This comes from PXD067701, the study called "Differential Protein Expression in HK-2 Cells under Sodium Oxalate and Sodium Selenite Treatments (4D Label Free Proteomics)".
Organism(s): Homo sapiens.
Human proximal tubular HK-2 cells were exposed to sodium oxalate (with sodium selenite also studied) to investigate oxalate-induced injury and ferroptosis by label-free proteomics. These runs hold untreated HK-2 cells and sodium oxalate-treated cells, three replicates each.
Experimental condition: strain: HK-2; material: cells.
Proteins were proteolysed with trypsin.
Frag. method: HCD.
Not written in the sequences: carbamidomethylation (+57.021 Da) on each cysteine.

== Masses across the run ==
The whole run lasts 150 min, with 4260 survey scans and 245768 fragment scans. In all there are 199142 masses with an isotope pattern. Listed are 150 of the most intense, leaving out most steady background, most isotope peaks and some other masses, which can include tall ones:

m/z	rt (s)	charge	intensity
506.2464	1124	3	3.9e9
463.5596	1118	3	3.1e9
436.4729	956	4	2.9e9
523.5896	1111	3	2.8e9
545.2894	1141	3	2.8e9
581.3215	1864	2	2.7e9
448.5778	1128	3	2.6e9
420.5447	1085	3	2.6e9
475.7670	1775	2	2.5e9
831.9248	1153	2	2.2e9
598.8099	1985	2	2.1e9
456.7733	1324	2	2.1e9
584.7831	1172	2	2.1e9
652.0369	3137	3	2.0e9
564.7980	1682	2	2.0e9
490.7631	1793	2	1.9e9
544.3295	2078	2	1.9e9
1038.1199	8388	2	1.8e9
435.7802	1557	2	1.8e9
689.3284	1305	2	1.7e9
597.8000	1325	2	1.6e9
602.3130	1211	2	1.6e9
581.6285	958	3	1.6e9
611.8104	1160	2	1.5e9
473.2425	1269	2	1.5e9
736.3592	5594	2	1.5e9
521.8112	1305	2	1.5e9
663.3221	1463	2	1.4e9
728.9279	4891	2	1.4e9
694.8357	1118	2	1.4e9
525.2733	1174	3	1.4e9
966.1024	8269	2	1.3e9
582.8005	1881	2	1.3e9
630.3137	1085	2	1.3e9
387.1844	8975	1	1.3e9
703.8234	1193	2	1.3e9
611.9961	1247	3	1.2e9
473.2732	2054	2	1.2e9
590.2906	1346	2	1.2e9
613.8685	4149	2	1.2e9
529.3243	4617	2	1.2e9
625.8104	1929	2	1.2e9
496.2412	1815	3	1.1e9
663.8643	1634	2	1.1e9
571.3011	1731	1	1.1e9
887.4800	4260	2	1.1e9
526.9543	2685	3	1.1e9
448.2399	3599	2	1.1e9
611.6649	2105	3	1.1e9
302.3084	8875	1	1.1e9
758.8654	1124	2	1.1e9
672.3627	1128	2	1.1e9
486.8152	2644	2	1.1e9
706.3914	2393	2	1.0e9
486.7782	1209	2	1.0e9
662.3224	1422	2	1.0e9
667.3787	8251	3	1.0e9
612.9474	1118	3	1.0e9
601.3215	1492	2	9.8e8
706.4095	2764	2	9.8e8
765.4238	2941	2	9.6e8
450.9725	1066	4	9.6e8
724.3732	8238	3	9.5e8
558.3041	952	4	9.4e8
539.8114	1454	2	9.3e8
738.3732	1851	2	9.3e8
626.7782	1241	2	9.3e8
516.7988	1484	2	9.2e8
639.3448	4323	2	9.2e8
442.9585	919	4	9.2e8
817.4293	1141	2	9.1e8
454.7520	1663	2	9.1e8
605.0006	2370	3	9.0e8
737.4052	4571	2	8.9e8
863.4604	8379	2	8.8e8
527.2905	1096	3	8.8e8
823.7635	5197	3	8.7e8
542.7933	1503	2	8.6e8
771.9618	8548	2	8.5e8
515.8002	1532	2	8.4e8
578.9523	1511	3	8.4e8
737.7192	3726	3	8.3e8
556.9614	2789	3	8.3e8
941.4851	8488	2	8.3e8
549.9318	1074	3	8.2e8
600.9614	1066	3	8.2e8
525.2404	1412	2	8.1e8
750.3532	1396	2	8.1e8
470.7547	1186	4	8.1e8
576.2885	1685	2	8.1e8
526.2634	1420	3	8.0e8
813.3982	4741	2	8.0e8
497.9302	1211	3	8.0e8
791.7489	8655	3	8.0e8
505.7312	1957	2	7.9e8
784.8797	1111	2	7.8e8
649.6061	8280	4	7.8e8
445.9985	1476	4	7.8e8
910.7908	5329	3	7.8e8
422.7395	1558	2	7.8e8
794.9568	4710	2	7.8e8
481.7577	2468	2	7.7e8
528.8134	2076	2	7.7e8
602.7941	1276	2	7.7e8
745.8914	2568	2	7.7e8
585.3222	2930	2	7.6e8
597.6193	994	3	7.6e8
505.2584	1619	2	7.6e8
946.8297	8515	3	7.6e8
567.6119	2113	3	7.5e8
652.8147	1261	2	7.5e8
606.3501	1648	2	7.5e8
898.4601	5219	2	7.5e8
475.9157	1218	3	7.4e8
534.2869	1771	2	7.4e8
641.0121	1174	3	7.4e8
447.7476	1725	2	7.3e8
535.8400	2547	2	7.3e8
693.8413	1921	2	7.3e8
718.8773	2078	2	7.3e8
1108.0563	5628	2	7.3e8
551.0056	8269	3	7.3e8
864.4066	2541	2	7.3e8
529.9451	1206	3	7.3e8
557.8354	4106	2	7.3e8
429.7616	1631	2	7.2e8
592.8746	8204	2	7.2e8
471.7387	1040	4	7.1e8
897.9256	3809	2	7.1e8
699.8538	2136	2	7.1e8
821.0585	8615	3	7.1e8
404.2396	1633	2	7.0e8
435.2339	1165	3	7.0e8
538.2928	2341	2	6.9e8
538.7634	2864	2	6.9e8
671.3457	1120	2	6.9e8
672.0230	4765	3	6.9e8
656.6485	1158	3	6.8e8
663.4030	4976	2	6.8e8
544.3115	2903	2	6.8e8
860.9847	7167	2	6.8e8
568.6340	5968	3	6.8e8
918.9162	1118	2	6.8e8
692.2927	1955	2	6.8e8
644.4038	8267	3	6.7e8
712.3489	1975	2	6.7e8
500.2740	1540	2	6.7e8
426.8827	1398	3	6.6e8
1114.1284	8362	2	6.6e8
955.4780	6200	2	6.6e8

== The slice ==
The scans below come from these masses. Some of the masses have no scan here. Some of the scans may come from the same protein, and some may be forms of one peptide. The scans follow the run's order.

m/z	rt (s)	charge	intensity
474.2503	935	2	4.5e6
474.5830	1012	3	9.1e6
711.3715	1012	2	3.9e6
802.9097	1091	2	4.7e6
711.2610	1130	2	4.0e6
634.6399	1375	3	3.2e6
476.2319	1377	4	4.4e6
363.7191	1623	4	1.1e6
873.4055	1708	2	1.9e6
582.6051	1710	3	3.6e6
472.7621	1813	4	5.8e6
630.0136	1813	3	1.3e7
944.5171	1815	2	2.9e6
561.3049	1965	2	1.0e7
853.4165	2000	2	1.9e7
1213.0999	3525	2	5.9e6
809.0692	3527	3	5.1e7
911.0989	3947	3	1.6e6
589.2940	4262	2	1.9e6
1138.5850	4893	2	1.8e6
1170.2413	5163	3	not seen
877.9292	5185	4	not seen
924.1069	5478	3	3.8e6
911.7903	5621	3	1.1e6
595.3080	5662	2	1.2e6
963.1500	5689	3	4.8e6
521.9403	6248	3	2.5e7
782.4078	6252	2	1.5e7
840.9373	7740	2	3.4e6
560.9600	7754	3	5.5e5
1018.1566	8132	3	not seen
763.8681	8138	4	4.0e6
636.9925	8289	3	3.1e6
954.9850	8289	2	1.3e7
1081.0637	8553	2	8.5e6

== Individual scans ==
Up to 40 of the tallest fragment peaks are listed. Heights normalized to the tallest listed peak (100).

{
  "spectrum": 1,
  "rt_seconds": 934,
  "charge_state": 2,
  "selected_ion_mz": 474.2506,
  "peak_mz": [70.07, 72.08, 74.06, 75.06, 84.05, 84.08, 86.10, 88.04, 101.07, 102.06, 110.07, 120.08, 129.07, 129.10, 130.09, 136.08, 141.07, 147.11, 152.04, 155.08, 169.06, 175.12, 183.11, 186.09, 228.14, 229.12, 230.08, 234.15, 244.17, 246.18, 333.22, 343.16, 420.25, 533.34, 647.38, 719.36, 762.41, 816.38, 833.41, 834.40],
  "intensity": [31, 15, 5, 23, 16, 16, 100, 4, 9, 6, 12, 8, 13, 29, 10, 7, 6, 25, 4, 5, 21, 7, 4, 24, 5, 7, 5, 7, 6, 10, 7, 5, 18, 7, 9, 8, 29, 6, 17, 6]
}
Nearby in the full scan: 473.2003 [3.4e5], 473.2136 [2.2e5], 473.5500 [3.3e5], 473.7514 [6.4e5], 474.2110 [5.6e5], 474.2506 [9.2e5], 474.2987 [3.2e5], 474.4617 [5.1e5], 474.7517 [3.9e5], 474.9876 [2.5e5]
Rank 1: GQDNLSSVK (prob. 0.99)
Source protein: Endoplasmic reticulum resident protein 29 (ERP29, P30040)
Fragment matches:
147.11 → y1
246.18 → y2
333.22 → y3
420.25 → y4
533.34 → y5
647.38 → y6
762.41 → y7
186.09 → b2
129.10 → y1-H2O
130.09 → y1-NH3
169.06 → b2-NH3
228.14 → int. NL
230.08 → int. DN
343.16 → int. DNL
72.08 → imm. V
84.05 → imm. Q-NH3
84.08 → imm. K-NH3
86.10 → imm. L/I
88.04 → imm. D
101.07 → imm. Q

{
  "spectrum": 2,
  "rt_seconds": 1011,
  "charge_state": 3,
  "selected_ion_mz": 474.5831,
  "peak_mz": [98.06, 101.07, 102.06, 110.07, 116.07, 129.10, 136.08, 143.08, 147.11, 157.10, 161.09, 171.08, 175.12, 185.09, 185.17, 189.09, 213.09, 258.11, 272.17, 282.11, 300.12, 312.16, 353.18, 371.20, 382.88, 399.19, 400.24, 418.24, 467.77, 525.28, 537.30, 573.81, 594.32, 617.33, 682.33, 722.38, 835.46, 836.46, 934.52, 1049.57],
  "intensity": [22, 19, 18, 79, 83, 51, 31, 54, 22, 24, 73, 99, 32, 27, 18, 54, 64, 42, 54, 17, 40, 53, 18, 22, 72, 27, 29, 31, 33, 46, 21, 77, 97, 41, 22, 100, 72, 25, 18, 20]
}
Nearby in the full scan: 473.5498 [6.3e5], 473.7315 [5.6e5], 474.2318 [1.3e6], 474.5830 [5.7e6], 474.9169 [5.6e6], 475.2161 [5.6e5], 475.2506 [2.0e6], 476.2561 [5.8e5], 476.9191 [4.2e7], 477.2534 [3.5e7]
Rank 1: STSPDVIQGHQPR (prob. 0.99)
Source protein: Ubiquitin-conjugating enzyme E2 J1 (UBE2J1, Q9Y385)
Fragment matches:
175.12 → y1
272.17 → y2
400.24 → y3
537.30 → y4
594.32 → y5
722.38 → y6
835.46 → y7
418.24 → y7++
467.77 → y8++
1049.57 → y9
525.28 → y9++
573.81 → y10++
382.88 → y10+++
617.33 → y11++
189.09 → b2
353.18 → y6-NH3++
171.08 → b2-H2O
258.11 → b3-H2O
161.09 → a2
157.10 → int. SP-CO
185.09 → int. SP
213.09 → int. PD
282.11 → int. SPD-H2O
300.12 → int. SPD
312.16 → int. PDV
399.19 → int. SPDV
101.07 → imm. Q
110.07 → imm. H

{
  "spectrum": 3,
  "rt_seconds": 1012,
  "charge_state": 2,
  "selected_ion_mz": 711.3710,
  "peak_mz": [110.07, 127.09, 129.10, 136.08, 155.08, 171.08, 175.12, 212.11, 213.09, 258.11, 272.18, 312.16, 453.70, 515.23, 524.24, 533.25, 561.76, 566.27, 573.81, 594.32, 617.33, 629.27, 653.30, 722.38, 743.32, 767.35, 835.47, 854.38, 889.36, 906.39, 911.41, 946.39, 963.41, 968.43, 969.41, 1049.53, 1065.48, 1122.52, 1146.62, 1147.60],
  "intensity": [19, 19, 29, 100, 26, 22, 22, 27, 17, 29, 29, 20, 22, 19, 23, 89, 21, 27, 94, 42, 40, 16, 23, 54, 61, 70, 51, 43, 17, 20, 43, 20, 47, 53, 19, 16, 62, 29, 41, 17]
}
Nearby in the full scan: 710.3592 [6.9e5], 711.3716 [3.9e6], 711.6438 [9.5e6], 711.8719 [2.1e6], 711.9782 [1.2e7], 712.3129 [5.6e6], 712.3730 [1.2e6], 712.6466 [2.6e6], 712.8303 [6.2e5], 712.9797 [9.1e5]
Same neutral mass as scan 2, in a different charge state and at about the same time. Recurring here: scan 2's y1, y2, y5, y6, y7, y10++ and y11++.
Rank 1: STSPDVIQGHQPR (prob. 0.99)
Source protein: Ubiquitin-conjugating enzyme E2 J1 (UBE2J1, Q9Y385)
Fragment matches:
175.12 → y1
272.18 → y2
594.32 → y5
722.38 → y6
835.47 → y7
1146.62 → y10
573.81 → y10++
617.33 → y11++
171.08 → b2-H2O
258.11 → b3-H2O
312.16 → int. PDV
110.07 → imm. H

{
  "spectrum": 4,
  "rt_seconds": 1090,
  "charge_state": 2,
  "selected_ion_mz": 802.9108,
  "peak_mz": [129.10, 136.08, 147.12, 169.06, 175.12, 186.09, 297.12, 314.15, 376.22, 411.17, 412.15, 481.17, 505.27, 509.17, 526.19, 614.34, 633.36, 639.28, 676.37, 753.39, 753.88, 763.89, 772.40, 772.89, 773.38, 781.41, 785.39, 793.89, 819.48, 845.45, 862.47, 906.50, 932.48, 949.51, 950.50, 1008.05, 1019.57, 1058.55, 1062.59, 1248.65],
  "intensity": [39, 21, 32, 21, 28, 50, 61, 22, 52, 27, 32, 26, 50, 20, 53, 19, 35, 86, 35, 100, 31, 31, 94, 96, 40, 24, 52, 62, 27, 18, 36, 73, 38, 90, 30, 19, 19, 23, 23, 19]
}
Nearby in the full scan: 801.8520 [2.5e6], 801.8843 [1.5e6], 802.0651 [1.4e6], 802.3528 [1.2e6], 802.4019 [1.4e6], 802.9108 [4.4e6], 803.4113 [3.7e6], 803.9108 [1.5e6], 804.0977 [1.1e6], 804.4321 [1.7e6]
Rank 1: QGQDNLSSVK(+43.01)ETQK (prob. 0.90)
Source protein: Endoplasmic reticulum resident protein 29 (ERP29, P30040)
Fragment matches:
147.12 → y1
376.22 → y3
505.27 → y4
676.37 → y5
862.47 → y7
949.51 → y8
1062.59 → y9
186.09 → b2
314.15 → b3
129.10 → y1-H2O
845.45 → y7-NH3
932.48 → y8-NH3
169.06 → b2-NH3
297.12 → b3-NH3
411.17 → b4-H2O
412.15 → b4-NH3
526.19 → b5-NH3
639.28 → b6-NH3
793.89 → prec-H2O++

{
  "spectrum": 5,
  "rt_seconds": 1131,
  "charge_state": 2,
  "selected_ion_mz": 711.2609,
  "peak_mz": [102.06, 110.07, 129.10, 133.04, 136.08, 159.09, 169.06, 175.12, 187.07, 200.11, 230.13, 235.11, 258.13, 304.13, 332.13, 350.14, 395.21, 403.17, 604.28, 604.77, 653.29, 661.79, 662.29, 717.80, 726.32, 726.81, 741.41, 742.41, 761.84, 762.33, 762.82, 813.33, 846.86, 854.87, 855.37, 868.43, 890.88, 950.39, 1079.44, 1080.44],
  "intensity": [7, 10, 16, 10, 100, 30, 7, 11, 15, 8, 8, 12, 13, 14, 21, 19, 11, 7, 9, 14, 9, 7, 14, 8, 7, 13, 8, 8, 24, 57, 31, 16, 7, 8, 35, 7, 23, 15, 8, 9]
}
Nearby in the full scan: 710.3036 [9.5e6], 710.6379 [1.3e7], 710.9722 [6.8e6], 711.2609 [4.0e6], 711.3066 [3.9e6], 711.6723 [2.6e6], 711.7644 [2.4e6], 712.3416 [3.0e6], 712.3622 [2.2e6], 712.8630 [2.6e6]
Rank 1: DFCCEGCGSAMK (prob. 0.60); else none of these (prob. 0.40)
Source protein: Ubiquitin-conjugating enzyme E2 J1 (UBE2J1, Q9Y385), if the peptide is right
Fragment matches:
129.10 → y1-H2O
235.11 → a2
102.06 → imm. E
133.04 → imm. C(cam)

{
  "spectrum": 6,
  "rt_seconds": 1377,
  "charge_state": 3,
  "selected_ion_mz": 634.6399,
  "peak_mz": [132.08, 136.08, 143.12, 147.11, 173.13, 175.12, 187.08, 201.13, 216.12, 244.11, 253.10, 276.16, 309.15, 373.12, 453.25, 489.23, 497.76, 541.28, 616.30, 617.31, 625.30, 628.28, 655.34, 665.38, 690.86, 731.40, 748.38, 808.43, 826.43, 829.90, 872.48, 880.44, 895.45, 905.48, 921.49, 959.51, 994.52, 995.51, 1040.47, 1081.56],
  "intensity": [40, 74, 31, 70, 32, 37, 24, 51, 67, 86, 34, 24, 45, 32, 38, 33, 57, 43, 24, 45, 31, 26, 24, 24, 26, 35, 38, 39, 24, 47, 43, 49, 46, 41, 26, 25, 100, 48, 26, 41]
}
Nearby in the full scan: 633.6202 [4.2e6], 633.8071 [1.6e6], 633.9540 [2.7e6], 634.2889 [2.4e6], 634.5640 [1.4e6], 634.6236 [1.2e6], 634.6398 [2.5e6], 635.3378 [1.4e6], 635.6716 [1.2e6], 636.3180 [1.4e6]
Rank 1: GWYDADLSPAGHEEAKR (prob. 0.99)
Source protein: Phosphoglycerate mutase 1 (PGAM1, P18669)
Fragment matches:
175.12 → y1
826.43 → y7
994.52 → y9
497.76 → y9++
1081.56 → y10
541.28 → y10++
655.34 → y12++
690.86 → y13++
748.38 → y14++
829.90 → y15++
244.11 → b2
880.44 → y8-NH3
216.12 → a2
173.13 → int. LS-CO
201.13 → int. LS
136.08 → imm. Y

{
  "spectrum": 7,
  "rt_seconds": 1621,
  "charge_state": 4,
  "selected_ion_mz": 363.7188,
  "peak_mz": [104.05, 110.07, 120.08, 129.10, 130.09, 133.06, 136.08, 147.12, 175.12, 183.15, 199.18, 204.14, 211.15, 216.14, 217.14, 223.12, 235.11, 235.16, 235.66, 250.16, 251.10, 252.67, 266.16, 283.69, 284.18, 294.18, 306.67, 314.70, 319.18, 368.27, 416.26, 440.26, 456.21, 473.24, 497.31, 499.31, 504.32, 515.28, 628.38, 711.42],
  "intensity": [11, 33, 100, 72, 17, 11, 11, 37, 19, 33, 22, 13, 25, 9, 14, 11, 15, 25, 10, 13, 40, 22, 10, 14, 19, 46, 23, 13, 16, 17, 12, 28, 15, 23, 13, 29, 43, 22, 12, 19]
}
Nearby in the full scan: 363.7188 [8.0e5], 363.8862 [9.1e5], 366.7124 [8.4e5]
Rank 1: TGKPLPFGTLGVHK (prob. 0.60); else none of these (prob. 0.40)
Source protein: DNA ligase 3 (LIG3, P49916), if the peptide is right
Fragment matches:
440.26 → y4
711.42 → y7
319.18 → y9+++
497.31 → b5
129.10 → y1-H2O
130.09 → y1-NH3
266.16 → y2-H2O
110.07 → imm. H
120.08 → imm. F

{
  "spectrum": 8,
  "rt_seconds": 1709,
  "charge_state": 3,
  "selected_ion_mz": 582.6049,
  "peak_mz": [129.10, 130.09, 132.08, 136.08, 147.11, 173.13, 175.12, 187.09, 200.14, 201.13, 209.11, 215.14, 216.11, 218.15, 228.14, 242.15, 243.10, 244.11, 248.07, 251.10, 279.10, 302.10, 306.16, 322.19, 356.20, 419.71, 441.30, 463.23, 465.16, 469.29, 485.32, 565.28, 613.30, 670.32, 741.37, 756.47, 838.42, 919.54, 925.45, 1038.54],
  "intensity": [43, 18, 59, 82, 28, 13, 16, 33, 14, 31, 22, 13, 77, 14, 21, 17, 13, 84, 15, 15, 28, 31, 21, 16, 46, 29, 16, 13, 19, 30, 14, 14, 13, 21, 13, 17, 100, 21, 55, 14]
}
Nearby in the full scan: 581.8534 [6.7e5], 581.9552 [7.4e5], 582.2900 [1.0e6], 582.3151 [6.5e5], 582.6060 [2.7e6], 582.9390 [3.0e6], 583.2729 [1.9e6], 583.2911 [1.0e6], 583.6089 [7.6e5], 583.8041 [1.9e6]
Compared with scan 6, this peptide measures about 156.10 Da lighter. The peaks in common include scan 6's b2. Shifted by that mass, divided by the ion's charge: scan 6's y7 to 670.32 (y6 here), y9 to 838.42 (y8 here), y9++ to 419.71 (y8++ here), y10 to 925.45 (y9 here), y10++ to 463.23 (y9++ here).
Rank 1: GWYDADLSPAGHEEAK (prob. 0.99)
Source protein: Phosphoglycerate mutase 1 (PGAM1, P18669)
Fragment matches:
147.11 → y1
218.15 → y2
613.30 → y5
670.32 → y6
741.37 → y7
838.42 → y8
419.71 → y8++
925.45 → y9
463.23 → y9++
1038.54 → y10
244.11 → b2
129.10 → y1-H2O
130.09 → y1-NH3
200.14 → y2-H2O
201.13 → y2-NH3
216.11 → a2
279.10 → int. YD
302.10 → int. DAD
136.08 → imm. Y

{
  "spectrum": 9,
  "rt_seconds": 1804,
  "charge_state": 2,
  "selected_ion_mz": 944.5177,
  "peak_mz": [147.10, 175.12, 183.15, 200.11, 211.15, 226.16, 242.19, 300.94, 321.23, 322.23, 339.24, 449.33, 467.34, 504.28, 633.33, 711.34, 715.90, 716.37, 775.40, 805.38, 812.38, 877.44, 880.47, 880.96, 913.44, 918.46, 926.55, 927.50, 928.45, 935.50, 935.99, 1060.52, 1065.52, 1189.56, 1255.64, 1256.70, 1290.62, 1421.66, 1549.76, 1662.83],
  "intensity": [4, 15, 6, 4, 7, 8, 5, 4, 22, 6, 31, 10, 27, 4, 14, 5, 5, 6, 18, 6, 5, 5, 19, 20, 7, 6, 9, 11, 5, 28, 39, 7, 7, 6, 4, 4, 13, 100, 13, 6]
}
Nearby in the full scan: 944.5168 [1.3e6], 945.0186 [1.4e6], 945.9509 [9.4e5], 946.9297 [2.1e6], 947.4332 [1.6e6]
Rank 1: KPIKPMQFLGDEETVR (prob. 0.99)
Source protein: Phosphoglycerate mutase 1 (PGAM1, P18669)
Fragment matches:
175.12 → y1
504.28 → y4
805.38 → y7
918.46 → y8
1065.52 → y9
1421.66 → y12
711.34 → y12++
1549.76 → y13
775.40 → y13++
1662.83 → y14
880.47 → y15++
226.16 → b2
339.24 → b3
467.34 → b4
321.23 → b3-H2O
935.50 → prec-H2O++
935.99 → prec-NH3++
183.15 → int. PI-CO
211.15 → int. PI
242.19 → int. IK

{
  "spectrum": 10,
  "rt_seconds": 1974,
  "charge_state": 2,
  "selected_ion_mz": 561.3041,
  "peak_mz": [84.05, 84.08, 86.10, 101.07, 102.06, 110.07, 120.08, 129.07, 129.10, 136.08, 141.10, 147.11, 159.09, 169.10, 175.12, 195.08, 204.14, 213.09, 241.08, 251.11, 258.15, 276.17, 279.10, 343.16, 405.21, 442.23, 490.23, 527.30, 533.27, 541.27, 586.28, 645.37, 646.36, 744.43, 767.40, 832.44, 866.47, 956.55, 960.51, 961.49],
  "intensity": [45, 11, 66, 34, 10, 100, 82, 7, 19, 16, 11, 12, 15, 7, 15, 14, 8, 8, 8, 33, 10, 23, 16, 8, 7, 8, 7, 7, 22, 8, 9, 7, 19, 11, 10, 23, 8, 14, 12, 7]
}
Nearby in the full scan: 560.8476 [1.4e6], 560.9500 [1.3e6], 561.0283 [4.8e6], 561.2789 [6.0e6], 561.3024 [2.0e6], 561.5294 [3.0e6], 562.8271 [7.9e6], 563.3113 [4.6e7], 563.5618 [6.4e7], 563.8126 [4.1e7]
Rank 1: DYVVDQVVGK (prob. 0.85); else none of these (prob. 0.15)
Source protein: DNA topoisomerase 2-beta (TOP2B, Q02880)
Fragment matches:
147.11 → y1
204.14 → y2
645.37 → y6
744.43 → y7
279.10 → b2
129.10 → y1-H2O
251.11 → a2
84.05 → imm. Q-NH3
84.08 → imm. K-NH3
101.07 → imm. Q
136.08 → imm. Y

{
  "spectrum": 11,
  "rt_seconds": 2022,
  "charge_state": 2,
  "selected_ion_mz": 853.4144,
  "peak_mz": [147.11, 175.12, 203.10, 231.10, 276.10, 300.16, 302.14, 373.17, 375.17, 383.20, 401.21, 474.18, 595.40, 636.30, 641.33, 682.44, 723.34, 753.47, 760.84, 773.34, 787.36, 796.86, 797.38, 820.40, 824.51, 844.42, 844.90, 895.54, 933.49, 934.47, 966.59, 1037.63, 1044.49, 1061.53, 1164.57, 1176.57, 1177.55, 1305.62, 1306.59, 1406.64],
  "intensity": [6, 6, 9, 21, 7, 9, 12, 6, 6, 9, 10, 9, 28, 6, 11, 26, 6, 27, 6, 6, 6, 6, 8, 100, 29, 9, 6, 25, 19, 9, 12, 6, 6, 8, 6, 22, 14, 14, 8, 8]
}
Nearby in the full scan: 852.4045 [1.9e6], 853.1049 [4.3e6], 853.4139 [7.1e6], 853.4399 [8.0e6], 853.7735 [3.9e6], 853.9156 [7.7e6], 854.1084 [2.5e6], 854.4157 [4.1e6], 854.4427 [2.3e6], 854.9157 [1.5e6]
Rank 1: ADLTEDQLPSCESLK (prob. 0.99)
Source protein: Phosphoglycerate mutase 1 (PGAM1, P18669)
Fragment matches:
147.11 → y1
636.30 → y5
723.34 → y6
820.40 → y7
933.49 → y8
1061.53 → y9
1176.57 → y10
1305.62 → y11
1406.64 → y12
300.16 → b3
401.21 → b4
773.34 → b7
1044.49 → y9-NH3
383.20 → b4-H2O
844.42 → prec-H2O++
844.90 → prec-NH3++
231.10 → int. TE

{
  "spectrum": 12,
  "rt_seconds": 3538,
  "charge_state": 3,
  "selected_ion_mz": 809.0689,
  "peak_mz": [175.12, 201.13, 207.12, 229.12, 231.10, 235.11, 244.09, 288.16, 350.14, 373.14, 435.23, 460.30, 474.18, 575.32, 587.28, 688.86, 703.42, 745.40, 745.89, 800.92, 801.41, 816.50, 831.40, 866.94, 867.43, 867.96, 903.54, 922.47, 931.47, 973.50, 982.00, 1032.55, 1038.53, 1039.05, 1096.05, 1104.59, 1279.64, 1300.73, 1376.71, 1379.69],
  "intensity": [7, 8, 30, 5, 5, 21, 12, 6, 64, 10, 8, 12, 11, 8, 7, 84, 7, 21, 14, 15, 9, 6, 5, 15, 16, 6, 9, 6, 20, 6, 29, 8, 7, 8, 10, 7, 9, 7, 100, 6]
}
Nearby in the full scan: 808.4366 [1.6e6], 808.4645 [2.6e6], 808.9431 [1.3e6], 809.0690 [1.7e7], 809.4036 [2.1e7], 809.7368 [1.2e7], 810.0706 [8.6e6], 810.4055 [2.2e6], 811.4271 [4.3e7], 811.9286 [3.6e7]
Rank 1: YADLTEDQLPSCESLKDTIAR (prob. 0.99)
Source protein: Phosphoglycerate mutase 1 (PGAM1, P18669)
Fragment matches:
175.12 → y1
460.30 → y4
575.32 → y5
288.16 → y5++
703.42 → y6
816.50 → y7
903.54 → y8
1279.64 → y11
1376.71 → y12
688.86 → y12++
745.40 → y13++
866.94 → y15++
931.47 → y16++
982.00 → y17++
1038.53 → y18++
1096.05 → y19++
235.11 → b2
350.14 → b3
800.92 → y14-NH3++
922.47 → y16-H2O++
207.12 → a2
201.13 → int. SL
231.10 → int. TE
244.09 → int. DQ
373.14 → int. EDQ

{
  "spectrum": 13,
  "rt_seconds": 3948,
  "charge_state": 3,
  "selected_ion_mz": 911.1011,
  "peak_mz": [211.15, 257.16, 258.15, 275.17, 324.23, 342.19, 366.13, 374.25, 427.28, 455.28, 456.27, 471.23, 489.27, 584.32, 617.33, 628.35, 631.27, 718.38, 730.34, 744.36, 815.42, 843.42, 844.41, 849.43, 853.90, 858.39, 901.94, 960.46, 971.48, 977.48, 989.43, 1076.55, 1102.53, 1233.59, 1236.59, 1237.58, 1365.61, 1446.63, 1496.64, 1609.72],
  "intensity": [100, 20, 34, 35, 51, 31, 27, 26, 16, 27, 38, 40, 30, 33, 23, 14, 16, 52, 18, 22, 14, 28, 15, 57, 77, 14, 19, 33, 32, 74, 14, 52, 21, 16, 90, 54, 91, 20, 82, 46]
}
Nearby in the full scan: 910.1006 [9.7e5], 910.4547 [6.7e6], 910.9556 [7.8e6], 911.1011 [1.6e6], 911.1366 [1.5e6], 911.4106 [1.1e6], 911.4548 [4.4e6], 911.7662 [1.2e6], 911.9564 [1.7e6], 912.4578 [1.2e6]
Rank 1: not identified

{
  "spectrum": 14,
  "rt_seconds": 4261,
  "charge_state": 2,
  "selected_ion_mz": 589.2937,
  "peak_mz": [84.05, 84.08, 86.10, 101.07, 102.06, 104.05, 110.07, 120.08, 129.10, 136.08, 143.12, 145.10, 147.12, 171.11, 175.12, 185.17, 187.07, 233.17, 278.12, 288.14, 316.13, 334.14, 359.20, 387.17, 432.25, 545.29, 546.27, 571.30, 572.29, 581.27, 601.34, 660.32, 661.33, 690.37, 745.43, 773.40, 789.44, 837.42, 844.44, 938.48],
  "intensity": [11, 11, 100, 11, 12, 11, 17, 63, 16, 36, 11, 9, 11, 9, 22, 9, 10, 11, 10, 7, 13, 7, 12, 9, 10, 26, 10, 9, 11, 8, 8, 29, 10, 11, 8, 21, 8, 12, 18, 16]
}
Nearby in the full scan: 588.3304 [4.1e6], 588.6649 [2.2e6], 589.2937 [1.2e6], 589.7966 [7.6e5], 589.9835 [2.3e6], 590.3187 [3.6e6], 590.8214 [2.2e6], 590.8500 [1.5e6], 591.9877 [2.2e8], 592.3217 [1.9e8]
Rank 1: EGFALDWSPR (prob. 0.99)
Source protein: Glutamate-rich WD repeat-containing protein 1 (GRWD1, Q9BQ67)
Fragment matches:
175.12 → y1
545.29 → y4
660.32 → y5
773.40 → y6
844.44 → y7
187.07 → b2
334.14 → b3
316.13 → b3-H2O
387.17 → b4-H2O
102.06 → a1
84.05 → imm. E-H2O
86.10 → imm. L/I
120.08 → imm. F

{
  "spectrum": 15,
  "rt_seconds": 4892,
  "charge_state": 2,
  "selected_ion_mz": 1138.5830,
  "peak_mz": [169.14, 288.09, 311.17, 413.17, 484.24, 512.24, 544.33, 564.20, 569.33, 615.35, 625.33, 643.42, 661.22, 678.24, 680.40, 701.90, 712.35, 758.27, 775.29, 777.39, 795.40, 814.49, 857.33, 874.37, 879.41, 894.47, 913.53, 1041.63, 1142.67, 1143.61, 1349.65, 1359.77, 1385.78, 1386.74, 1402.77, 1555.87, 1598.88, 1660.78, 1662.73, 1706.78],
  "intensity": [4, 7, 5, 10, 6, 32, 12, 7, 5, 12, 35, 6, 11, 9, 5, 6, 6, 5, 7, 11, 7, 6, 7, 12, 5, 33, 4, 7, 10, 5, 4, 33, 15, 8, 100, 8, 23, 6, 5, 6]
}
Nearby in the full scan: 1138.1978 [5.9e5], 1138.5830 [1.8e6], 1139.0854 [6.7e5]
Rank 1: DGDFENPVPYTGAVK(+43.01)VGAIQR (prob. 0.35); else none of these (prob. 0.65)
Source protein: Endoplasmic reticulum resident protein 29 (ERP29, P30040), if the peptide is right
Fragment matches:
544.33 → y5
814.49 → y7
1041.63 → y10
1142.67 → y11
1402.77 → y13
701.90 → y13++
1598.88 → y15
288.09 → b3
564.20 → b5
678.24 → b6
775.29 → b7
874.37 → b8
1385.78 → y13-NH3
661.22 → b6-NH3
758.27 → b7-NH3
857.33 → b8-NH3
311.17 → int. NPV

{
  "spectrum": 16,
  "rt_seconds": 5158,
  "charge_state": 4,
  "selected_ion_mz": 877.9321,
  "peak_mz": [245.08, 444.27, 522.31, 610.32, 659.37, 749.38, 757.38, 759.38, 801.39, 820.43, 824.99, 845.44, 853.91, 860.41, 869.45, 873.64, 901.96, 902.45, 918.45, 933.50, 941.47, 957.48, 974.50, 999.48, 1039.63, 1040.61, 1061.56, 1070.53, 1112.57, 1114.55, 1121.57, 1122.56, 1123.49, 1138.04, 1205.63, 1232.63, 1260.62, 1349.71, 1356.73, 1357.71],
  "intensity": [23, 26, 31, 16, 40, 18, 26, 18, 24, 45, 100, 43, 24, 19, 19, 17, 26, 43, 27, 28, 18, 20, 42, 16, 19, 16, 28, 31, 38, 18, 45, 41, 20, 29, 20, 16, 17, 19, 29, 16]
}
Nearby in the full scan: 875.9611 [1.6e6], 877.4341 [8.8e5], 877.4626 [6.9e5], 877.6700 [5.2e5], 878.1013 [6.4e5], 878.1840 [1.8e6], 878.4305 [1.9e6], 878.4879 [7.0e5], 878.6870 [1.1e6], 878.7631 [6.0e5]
Rank 1: EAAELKDPTDHYHAQPLEDNLFEWHFTVR (prob. 0.60); else none of these (prob. 0.40)
Source protein: Ubiquitin-conjugating enzyme E2 J1 (UBE2J1, Q9Y385), if the peptide is right
Fragment matches:
522.31 → y4
659.37 → y5
845.44 → y6
974.50 → y7
1121.57 → y8
901.96 → y14++
757.38 → b7
1070.53 → b10
853.91 → b15++
1138.04 → b20++
957.48 → y7-NH3

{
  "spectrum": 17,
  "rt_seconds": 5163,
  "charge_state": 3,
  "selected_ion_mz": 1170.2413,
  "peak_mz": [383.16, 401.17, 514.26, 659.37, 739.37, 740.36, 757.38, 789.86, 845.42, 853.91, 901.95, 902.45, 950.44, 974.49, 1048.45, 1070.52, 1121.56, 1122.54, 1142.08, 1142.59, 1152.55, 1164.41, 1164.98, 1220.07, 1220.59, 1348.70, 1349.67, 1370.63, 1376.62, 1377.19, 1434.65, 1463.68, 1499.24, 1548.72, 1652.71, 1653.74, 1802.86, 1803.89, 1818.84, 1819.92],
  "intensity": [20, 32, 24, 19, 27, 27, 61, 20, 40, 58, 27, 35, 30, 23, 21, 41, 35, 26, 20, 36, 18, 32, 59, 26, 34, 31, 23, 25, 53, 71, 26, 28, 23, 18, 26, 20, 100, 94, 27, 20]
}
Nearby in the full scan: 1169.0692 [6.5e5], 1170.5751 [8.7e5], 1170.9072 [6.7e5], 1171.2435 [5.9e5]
Rank 1: EAAELKDPTDHYHAQPLEDNLFEWHFTVR (prob. 0.90)
Source protein: Ubiquitin-conjugating enzyme E2 J1 (UBE2J1, Q9Y385)
Fragment matches:
659.37 → y5
974.49 → y7
1121.56 → y8
1348.70 → y10
1463.68 → y11
1802.86 → y14
901.95 → y14++
1220.07 → y19++
401.17 → b4
514.26 → b5
757.38 → b7
1070.52 → b10
1370.63 → b12
789.86 → b14++
853.91 → b15++
383.16 → b4-H2O
739.37 → b7-H2O
950.44 → b17-NH3++
902.45 → y14++ isotope

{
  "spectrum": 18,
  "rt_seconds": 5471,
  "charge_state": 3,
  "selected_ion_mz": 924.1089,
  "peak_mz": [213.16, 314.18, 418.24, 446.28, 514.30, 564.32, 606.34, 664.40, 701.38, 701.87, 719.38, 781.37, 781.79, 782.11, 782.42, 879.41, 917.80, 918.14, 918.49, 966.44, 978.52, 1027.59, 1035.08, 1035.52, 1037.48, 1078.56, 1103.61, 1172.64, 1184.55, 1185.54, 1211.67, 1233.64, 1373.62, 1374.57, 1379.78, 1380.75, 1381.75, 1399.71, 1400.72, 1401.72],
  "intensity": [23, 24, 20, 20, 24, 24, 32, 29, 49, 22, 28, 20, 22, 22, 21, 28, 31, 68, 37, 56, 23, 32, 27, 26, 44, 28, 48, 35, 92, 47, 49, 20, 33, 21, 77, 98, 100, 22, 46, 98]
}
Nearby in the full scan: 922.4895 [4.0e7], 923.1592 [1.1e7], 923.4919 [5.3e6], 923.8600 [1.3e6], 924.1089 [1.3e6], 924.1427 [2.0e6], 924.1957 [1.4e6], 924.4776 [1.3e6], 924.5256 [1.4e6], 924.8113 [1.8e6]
Rank 1: SVEDLQWSPTENTVFASCSADASIR (prob. 0.60); else none of these (prob. 0.40)
Source protein: Glutamate-rich WD repeat-containing protein 1 (GRWD1, Q9BQ67), if the peptide is right
Fragment matches:
446.28 → y4
719.38 → y7
879.41 → y8
966.44 → y9
1037.48 → y10
1184.55 → y11

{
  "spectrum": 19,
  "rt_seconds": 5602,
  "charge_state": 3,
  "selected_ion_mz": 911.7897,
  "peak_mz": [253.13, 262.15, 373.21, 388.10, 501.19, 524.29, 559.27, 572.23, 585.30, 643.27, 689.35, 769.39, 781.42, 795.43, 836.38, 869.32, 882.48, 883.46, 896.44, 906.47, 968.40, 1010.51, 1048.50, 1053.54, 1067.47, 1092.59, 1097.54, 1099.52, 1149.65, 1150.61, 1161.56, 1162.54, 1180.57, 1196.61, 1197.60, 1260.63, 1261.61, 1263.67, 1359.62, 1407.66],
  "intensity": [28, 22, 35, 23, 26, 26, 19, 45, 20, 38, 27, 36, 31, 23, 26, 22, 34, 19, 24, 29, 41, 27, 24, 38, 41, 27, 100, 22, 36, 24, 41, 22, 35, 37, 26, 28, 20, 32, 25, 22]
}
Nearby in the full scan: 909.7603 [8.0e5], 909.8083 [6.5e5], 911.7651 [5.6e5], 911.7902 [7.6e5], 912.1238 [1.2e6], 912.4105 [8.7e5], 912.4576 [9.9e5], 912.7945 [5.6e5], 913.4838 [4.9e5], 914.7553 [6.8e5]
Rank 1: SGLGFNIVGGTDQQYVSNDSGIYVSR (prob. 0.90)
Source protein: Synaptojanin-2-binding protein (SYNJ2BP, P57105)
Fragment matches:
262.15 → y2
524.29 → y4
781.42 → y7
896.44 → y8
1010.51 → y9
1097.54 → y10
1196.61 → y11
689.35 → b7
559.27 → b6-NH3

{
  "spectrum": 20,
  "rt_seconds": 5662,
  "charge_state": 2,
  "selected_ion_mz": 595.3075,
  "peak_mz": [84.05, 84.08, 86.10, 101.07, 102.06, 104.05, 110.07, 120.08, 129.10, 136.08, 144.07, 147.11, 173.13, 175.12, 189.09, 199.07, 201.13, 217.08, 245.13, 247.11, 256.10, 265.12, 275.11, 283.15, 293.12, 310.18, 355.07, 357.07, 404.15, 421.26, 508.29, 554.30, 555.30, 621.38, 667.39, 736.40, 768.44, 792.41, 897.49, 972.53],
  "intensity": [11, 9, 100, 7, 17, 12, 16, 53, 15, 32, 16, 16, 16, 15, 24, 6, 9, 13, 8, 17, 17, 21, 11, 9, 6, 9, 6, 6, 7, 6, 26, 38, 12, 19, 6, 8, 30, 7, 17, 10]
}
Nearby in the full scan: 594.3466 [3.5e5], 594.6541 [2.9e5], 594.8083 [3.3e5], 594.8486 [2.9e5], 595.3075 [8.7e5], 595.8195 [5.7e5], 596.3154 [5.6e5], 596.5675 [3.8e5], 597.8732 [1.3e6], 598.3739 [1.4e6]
Rank 1: EYEFLSFVR (prob. 0.99)
Source protein: Oligoribonuclease, mitochondrial (REXO2, Q9Y3B8)
Fragment matches:
175.12 → y1
421.26 → y3
508.29 → y4
621.38 → y5
768.44 → y6
897.49 → y7
293.12 → b2
275.11 → b2-H2O
404.15 → b3-H2O
102.06 → a1
265.12 → a2
173.13 → int. LS-CO
201.13 → int. LS
84.05 → imm. E-H2O
86.10 → imm. L/I
120.08 → imm. F
136.08 → imm. Y

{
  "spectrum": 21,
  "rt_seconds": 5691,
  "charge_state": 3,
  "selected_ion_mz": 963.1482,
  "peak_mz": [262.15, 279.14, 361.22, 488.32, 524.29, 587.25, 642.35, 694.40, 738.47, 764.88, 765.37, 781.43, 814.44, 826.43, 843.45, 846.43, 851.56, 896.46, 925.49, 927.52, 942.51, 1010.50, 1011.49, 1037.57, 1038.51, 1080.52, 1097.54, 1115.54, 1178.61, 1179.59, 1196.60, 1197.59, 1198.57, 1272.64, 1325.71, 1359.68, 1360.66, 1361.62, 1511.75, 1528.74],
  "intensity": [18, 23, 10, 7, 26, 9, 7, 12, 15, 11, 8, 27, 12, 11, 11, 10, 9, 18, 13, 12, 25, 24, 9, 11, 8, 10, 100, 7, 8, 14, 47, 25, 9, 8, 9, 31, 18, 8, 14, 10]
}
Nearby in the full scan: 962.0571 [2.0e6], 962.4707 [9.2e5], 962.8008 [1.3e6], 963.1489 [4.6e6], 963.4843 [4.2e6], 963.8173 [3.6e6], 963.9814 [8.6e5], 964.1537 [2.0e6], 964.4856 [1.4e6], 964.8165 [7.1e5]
Against scan 19, this peptide measures about 154.08 Da heavier. The peaks in common include scan 19's y2, y4, y7, y8, y9, y10 and y11. Shifted by that mass: that scan's b7 to 843.45 (b9 here).
Rank 1: GPSGLGFNIVGGTDQQYVSNDSGIYVSR (prob. 0.90)
Source protein: Synaptojanin-2-binding protein (SYNJ2BP, P57105)
Fragment matches:
262.15 → y2
361.22 → y3
524.29 → y4
694.40 → y6
781.43 → y7
896.46 → y8
1010.50 → y9
1097.54 → y10
1196.60 → y11
1359.68 → y12
843.45 → b9
942.51 → b10
1272.64 → b14
1179.59 → y11-NH3
826.43 → b9-NH3
925.49 → b10-NH3

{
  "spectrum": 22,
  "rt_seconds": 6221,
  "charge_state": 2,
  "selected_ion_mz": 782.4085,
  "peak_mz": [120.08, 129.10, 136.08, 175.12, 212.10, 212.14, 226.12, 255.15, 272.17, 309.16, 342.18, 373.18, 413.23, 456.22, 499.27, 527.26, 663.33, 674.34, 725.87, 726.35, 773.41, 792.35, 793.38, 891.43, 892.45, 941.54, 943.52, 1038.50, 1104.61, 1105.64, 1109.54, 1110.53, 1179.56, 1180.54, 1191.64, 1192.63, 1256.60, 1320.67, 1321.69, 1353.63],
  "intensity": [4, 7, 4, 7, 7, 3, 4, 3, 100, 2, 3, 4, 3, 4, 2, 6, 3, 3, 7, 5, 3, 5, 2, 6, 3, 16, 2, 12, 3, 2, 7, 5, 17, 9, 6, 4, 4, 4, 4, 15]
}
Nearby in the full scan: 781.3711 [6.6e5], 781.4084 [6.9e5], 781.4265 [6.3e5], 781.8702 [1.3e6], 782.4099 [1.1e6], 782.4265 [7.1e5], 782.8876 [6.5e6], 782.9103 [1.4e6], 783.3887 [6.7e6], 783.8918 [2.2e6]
Rank 1: DKESYPVFYLFR (prob. 0.85); else none of these (prob. 0.15)
Source protein: Endoplasmic reticulum resident protein 29 (ERP29, P30040)
Fragment matches:
175.12 → y1
941.54 → y7
1104.61 → y8
1191.64 → y9
1320.67 → y10
373.18 → b3
226.12 → b2-H2O
773.41 → prec-H2O++
120.08 → imm. F
136.08 → imm. Y

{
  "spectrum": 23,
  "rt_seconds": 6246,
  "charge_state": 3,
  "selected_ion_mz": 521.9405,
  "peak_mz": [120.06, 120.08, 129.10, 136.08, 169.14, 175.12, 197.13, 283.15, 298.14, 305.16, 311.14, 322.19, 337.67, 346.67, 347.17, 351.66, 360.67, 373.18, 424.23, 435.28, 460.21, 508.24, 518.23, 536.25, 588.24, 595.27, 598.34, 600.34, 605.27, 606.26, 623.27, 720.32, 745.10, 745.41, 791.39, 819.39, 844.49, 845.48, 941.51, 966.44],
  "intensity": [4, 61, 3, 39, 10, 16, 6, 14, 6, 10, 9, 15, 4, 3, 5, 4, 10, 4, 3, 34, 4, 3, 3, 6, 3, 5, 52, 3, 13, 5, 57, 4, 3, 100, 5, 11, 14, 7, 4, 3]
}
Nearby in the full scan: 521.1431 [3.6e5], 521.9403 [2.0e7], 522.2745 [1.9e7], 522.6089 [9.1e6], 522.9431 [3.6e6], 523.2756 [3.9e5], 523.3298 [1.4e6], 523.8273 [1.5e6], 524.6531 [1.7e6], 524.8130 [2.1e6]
Rank 1: DKESYPVFYLFR (prob. 0.99)
Source protein: Endoplasmic reticulum resident protein 29 (ERP29, P30040)
Fragment matches:
175.12 → y1
322.19 → y2
435.28 → y3
598.34 → y4
745.41 → y5
844.49 → y6
373.18 → b3
460.21 → b4
623.27 → b5
720.32 → b6
360.67 → b6++
819.39 → b7
305.16 → y2-NH3
605.27 → b5-H2O
606.26 → b5-NH3
351.66 → b6-H2O++
169.14 → int. PV-CO
197.13 → int. PV
283.15 → int. FY-CO
311.14 → int. FY
424.23 → int. FYL
120.08 → imm. F
136.08 → imm. Y

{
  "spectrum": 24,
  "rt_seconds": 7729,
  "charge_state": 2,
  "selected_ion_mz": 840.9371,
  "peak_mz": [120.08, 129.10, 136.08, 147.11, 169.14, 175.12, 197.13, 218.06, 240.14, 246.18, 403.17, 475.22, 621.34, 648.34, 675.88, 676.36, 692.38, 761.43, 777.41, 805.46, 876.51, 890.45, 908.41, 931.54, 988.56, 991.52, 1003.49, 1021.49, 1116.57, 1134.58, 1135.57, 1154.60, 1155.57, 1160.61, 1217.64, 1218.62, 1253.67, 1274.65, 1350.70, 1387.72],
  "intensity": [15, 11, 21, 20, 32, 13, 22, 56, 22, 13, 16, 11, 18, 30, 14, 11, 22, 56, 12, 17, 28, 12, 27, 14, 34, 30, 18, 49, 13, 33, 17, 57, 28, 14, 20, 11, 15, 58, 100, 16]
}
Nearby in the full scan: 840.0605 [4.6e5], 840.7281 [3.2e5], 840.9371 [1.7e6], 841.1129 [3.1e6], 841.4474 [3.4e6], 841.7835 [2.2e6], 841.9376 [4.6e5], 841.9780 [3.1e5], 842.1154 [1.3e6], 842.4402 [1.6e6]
Rank 1: GCLPVYDALAGEFIR (prob. 0.99)
Source protein: Endoplasmic reticulum resident protein 29 (ERP29, P30040)
Fragment matches:
175.12 → y1
621.34 → y5
692.38 → y6
805.46 → y7
876.51 → y8
991.52 → y9
1154.60 → y10
1253.67 → y11
1350.70 → y12
675.88 → y12++
218.06 → b2
475.22 → int. PVYD
120.08 → imm. F
136.08 → imm. Y

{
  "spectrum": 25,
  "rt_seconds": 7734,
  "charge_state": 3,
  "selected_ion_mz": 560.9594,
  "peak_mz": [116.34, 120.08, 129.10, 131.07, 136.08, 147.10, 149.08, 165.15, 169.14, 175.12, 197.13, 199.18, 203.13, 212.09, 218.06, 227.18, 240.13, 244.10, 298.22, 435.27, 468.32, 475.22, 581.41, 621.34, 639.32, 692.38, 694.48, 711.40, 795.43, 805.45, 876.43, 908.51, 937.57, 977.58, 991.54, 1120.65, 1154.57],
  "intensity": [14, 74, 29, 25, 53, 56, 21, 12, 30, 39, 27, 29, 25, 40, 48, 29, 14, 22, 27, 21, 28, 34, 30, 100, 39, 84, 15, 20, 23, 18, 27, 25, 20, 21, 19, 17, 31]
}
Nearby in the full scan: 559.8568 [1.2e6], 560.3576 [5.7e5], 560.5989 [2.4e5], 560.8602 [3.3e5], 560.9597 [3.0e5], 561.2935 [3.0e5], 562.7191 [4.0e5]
Same neutral mass as scan 24, at another charge and at about the same time. Recurring here: that scan's b2, y1, y5, y6, y7 and y9.
Rank 1: GCLPVYDALAGEFIR (prob. 0.99)
Source protein: Endoplasmic reticulum resident protein 29 (ERP29, P30040)
Fragment matches:
175.12 → y1
435.27 → y3
621.34 → y5
692.38 → y6
805.45 → y7
991.54 → y9
1154.57 → y10
218.06 → b2
475.22 → int. PVYD
120.08 → imm. F
136.08 → imm. Y

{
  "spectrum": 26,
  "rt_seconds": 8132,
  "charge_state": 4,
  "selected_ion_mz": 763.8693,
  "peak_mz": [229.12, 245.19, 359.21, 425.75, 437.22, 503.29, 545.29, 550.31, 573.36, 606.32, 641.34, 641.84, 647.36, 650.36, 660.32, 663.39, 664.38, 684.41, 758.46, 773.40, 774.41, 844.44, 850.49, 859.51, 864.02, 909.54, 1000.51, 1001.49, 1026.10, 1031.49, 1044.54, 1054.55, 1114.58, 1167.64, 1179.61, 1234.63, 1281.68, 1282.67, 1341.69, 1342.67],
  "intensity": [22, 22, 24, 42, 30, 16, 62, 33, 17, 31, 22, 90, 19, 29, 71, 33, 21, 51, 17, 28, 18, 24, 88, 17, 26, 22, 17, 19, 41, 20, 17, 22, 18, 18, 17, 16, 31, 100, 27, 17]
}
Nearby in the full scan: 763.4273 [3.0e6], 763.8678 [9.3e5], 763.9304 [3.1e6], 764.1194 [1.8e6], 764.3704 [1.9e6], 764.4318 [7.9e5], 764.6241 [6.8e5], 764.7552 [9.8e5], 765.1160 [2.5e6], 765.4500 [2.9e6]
Against scan 14, this peptide measures about 1874.88 Da heavier. Recurring here: that scan's y4, y5, y6 and y7.
Rank 1: DEQAQMKPIFSFAGHMGEGFALDWSPR (prob. 0.60); else none of these (prob. 0.40)
Source protein: Glutamate-rich WD repeat-containing protein 1 (GRWD1, Q9BQ67), if the peptide is right
Fragment matches:
359.21 → y3
545.29 → y4
660.32 → y5
773.40 → y6
844.44 → y7
1031.49 → y9-NH3

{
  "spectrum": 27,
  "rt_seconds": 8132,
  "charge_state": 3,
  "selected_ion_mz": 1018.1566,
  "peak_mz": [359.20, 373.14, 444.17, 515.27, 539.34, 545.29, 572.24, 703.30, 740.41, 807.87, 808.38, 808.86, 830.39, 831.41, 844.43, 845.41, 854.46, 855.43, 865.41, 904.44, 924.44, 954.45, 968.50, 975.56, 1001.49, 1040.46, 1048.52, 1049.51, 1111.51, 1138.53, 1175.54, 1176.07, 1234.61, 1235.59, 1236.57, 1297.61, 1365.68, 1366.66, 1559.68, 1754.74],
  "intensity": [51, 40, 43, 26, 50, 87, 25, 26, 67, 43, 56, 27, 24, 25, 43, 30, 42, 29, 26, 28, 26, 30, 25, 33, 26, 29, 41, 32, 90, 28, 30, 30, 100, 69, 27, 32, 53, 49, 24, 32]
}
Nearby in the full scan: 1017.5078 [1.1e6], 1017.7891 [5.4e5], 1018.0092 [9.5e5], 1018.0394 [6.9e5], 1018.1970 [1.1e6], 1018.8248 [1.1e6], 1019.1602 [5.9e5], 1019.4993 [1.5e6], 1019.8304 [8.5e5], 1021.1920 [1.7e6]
Rank 1: DEQAQMKPIFSFAGHMGEGFALDWSPR (prob. 0.90)
Source protein: Glutamate-rich WD repeat-containing protein 1 (GRWD1, Q9BQ67)
Fragment matches:
359.20 → y3
545.29 → y4
844.43 → y7
1048.52 → y9
1234.61 → y11
1559.68 → y14
1111.51 → y20++
373.14 → b3
444.17 → b4
572.24 → b5

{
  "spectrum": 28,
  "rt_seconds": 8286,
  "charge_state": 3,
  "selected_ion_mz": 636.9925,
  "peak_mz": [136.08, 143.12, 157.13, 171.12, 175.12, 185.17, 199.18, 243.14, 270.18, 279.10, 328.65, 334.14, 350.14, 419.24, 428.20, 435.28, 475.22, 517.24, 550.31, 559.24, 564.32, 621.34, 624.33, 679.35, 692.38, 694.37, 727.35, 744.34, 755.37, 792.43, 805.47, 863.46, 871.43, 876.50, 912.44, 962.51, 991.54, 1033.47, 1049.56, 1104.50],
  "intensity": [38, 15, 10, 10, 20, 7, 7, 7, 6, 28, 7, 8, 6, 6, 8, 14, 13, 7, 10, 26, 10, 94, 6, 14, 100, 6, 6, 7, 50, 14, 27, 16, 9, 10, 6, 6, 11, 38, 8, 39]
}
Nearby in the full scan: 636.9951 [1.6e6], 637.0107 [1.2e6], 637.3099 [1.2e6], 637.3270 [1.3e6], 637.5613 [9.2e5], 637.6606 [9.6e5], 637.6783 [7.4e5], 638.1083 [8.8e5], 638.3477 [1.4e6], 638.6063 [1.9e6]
Relative to scan 24, the neutral mass is about 228.10 Da heavier. The peaks in common include that scan's y1, y5, y6, y7, y8 and y9.
Rank 1: MPGCLPVYDALAGEFIR (prob. 0.98)
Source protein: Endoplasmic reticulum resident protein 29 (ERP29, P30040)
Fragment matches:
175.12 → y1
435.28 → y3
564.32 → y4
621.34 → y5
692.38 → y6
805.47 → y7
876.50 → y8
991.54 → y9
559.24 → b5
755.37 → b7
1033.47 → b9
1104.50 → b10
279.10 → int. YD
334.14 → int. GEF
350.14 → int. YDA
475.22 → int. PVYD
136.08 → imm. Y

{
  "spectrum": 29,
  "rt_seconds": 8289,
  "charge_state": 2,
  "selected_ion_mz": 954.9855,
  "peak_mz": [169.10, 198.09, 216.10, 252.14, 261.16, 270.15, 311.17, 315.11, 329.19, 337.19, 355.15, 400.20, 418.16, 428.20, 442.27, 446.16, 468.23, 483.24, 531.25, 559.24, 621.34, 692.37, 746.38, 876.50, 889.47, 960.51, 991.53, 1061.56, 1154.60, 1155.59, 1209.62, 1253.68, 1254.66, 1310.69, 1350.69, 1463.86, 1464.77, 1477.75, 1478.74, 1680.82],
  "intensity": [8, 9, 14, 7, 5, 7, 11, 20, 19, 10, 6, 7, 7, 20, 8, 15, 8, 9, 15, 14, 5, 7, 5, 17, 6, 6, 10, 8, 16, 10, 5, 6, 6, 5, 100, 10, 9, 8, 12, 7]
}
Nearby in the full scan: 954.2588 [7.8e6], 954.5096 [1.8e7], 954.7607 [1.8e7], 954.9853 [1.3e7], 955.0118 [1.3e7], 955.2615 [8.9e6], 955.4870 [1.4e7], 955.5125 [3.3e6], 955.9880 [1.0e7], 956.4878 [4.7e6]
Same neutral mass as scan 28, at another charge and at about the same time. Shared peaks include that scan's b5, y5, y6, y8 and y9.
Rank 1: MPGCLPVYDALAGEFIR (prob. 0.99)
Source protein: Endoplasmic reticulum resident protein 29 (ERP29, P30040)
Fragment matches:
621.34 → y5
692.37 → y6
876.50 → y8
991.53 → y9
1154.60 → y10
1253.68 → y11
1350.69 → y12
1680.82 → y15
889.47 → y16++
446.16 → b4
559.24 → b5
418.16 → a4
531.25 → a5
428.20 → int. PGCL

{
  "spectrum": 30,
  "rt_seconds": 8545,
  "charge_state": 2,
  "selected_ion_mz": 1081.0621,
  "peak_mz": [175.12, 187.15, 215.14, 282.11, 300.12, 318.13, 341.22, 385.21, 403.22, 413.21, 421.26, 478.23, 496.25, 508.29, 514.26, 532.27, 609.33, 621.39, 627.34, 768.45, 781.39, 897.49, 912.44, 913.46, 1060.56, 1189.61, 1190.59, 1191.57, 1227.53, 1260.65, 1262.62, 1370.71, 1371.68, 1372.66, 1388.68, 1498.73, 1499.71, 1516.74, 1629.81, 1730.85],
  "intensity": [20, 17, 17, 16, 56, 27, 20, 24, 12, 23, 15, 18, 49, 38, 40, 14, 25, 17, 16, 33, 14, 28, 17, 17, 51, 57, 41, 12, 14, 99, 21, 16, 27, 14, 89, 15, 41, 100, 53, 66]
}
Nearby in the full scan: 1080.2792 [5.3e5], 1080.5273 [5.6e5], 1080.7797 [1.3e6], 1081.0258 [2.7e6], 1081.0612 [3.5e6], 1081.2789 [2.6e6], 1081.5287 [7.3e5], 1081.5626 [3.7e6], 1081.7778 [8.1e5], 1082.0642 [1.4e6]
Compared with scan 20, the neutral mass is about 971.51 Da heavier. Recurring here: that scan's y1, y3, y4, y5, y6 and y7.
Rank 1: ESTITLQQAEYEFLSFVR (prob. 0.99)
Source protein: Oligoribonuclease, mitochondrial (REXO2, Q9Y3B8)
Fragment matches:
175.12 → y1
421.26 → y3
508.29 → y4
621.39 → y5
768.45 → y6
897.49 → y7
1060.56 → y8
1189.61 → y9
1260.65 → y10
1388.68 → y11
1516.74 → y12
318.13 → b3
532.27 → b5
1370.71 → y11-H2O
1371.68 → y11-NH3
1498.73 → y12-H2O
1499.71 → y12-NH3
300.12 → b3-H2O
413.21 → b4-H2O
514.26 → b5-H2O
627.34 → b6-H2O
187.15 → int. TI-CO
215.14 → int. TI
403.22 → int. STIT

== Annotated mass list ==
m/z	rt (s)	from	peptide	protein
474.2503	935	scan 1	GQDNLSSVK	ERP29
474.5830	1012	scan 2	STSPDVIQGHQPR	UBE2J1
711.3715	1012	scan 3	STSPDVIQGHQPR	UBE2J1
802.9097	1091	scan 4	QGQDNLSSVK(+43.01)ETQK	ERP29
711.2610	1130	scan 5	DFCCEGCGSAMK (uncertain)	UBE2J1, if the peptide is right
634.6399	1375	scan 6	GWYDADLSPAGHEEAKR	PGAM1
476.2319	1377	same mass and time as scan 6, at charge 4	GWYDADLSPAGHEEAKR	PGAM1
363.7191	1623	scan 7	TGKPLPFGTLGVHK (uncertain)	LIG3, if the peptide is right
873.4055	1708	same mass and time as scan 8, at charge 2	GWYDADLSPAGHEEAK	PGAM1
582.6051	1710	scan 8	GWYDADLSPAGHEEAK	PGAM1
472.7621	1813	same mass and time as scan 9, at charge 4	KPIKPMQFLGDEETVR	PGAM1
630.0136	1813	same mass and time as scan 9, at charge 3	KPIKPMQFLGDEETVR	PGAM1
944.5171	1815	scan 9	KPIKPMQFLGDEETVR	PGAM1
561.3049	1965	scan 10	DYVVDQVVGK	TOP2B
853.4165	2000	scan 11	ADLTEDQLPSCESLK	PGAM1
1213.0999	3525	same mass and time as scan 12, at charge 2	YADLTEDQLPSCESLKDTIAR	PGAM1
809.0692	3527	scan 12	YADLTEDQLPSCESLKDTIAR	PGAM1
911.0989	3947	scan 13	no label	-
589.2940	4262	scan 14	EGFALDWSPR	GRWD1
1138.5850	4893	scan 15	DGDFENPVPYTGAVK(+43.01)VGAIQR (only a guess)	ERP29, if the peptide is right
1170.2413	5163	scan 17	EAAELKDPTDHYHAQPLEDNLFEWHFTVR	UBE2J1
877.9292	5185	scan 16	EAAELKDPTDHYHAQPLEDNLFEWHFTVR (uncertain)	UBE2J1, if the peptide is right
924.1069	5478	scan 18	SVEDLQWSPTENTVFASCSADASIR (uncertain)	GRWD1, if the peptide is right
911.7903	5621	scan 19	SGLGFNIVGGTDQQYVSNDSGIYVSR	SYNJ2BP
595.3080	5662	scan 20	EYEFLSFVR	REXO2
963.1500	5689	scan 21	GPSGLGFNIVGGTDQQYVSNDSGIYVSR	SYNJ2BP
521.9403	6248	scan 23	DKESYPVFYLFR	ERP29
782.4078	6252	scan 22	DKESYPVFYLFR	ERP29
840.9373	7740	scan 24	GCLPVYDALAGEFIR	ERP29
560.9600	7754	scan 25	GCLPVYDALAGEFIR	ERP29
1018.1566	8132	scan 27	DEQAQMKPIFSFAGHMGEGFALDWSPR	GRWD1
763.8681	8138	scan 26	DEQAQMKPIFSFAGHMGEGFALDWSPR (uncertain)	GRWD1, if the peptide is right
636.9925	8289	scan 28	MPGCLPVYDALAGEFIR	ERP29
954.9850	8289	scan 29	MPGCLPVYDALAGEFIR	ERP29
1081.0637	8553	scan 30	ESTITLQQAEYEFLSFVR	REXO2

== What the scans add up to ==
- Scans 1, 4, 22, 23, 24, 25, 28 and 29: 5 peptides of Endoplasmic reticulum resident protein 29 (ERP29, P30040). These scans cover residues 111-122, 154-170 and 183-196 of its 261 residues. Scan 15 may belong here too.
- Scans 2, 3 and 17: 2 peptides of Ubiquitin-conjugating enzyme E2 J1 (UBE2J1, Q9Y385). These scans cover residues 18-46 and 266-278 of its 318 residues. Scans 5 and 16 may belong here too.
- Scans 6, 8, 9, 11 and 12: 5 peptides of Phosphoglycerate mutase 1 (PGAM1, P18669). These scans cover residues 24-40, 142-162 and 225-240 of its 254 residues.
- Scans 14 and 27: 2 peptides of Glutamate-rich WD repeat-containing protein 1 (GRWD1, Q9BQ67). These scans cover residues 199-225 of its 446 residues. Scans 18 and 26 may belong here too.
- Scans 19 and 21: 2 peptides of Synaptojanin-2-binding protein (SYNJ2BP, P57105). These scans cover residues 19-46 of its 145 residues.
- Scans 20 and 30: 2 peptides of Oligoribonuclease, mitochondrial (REXO2, Q9Y3B8). These scans cover residues 112-129 of its 237 residues.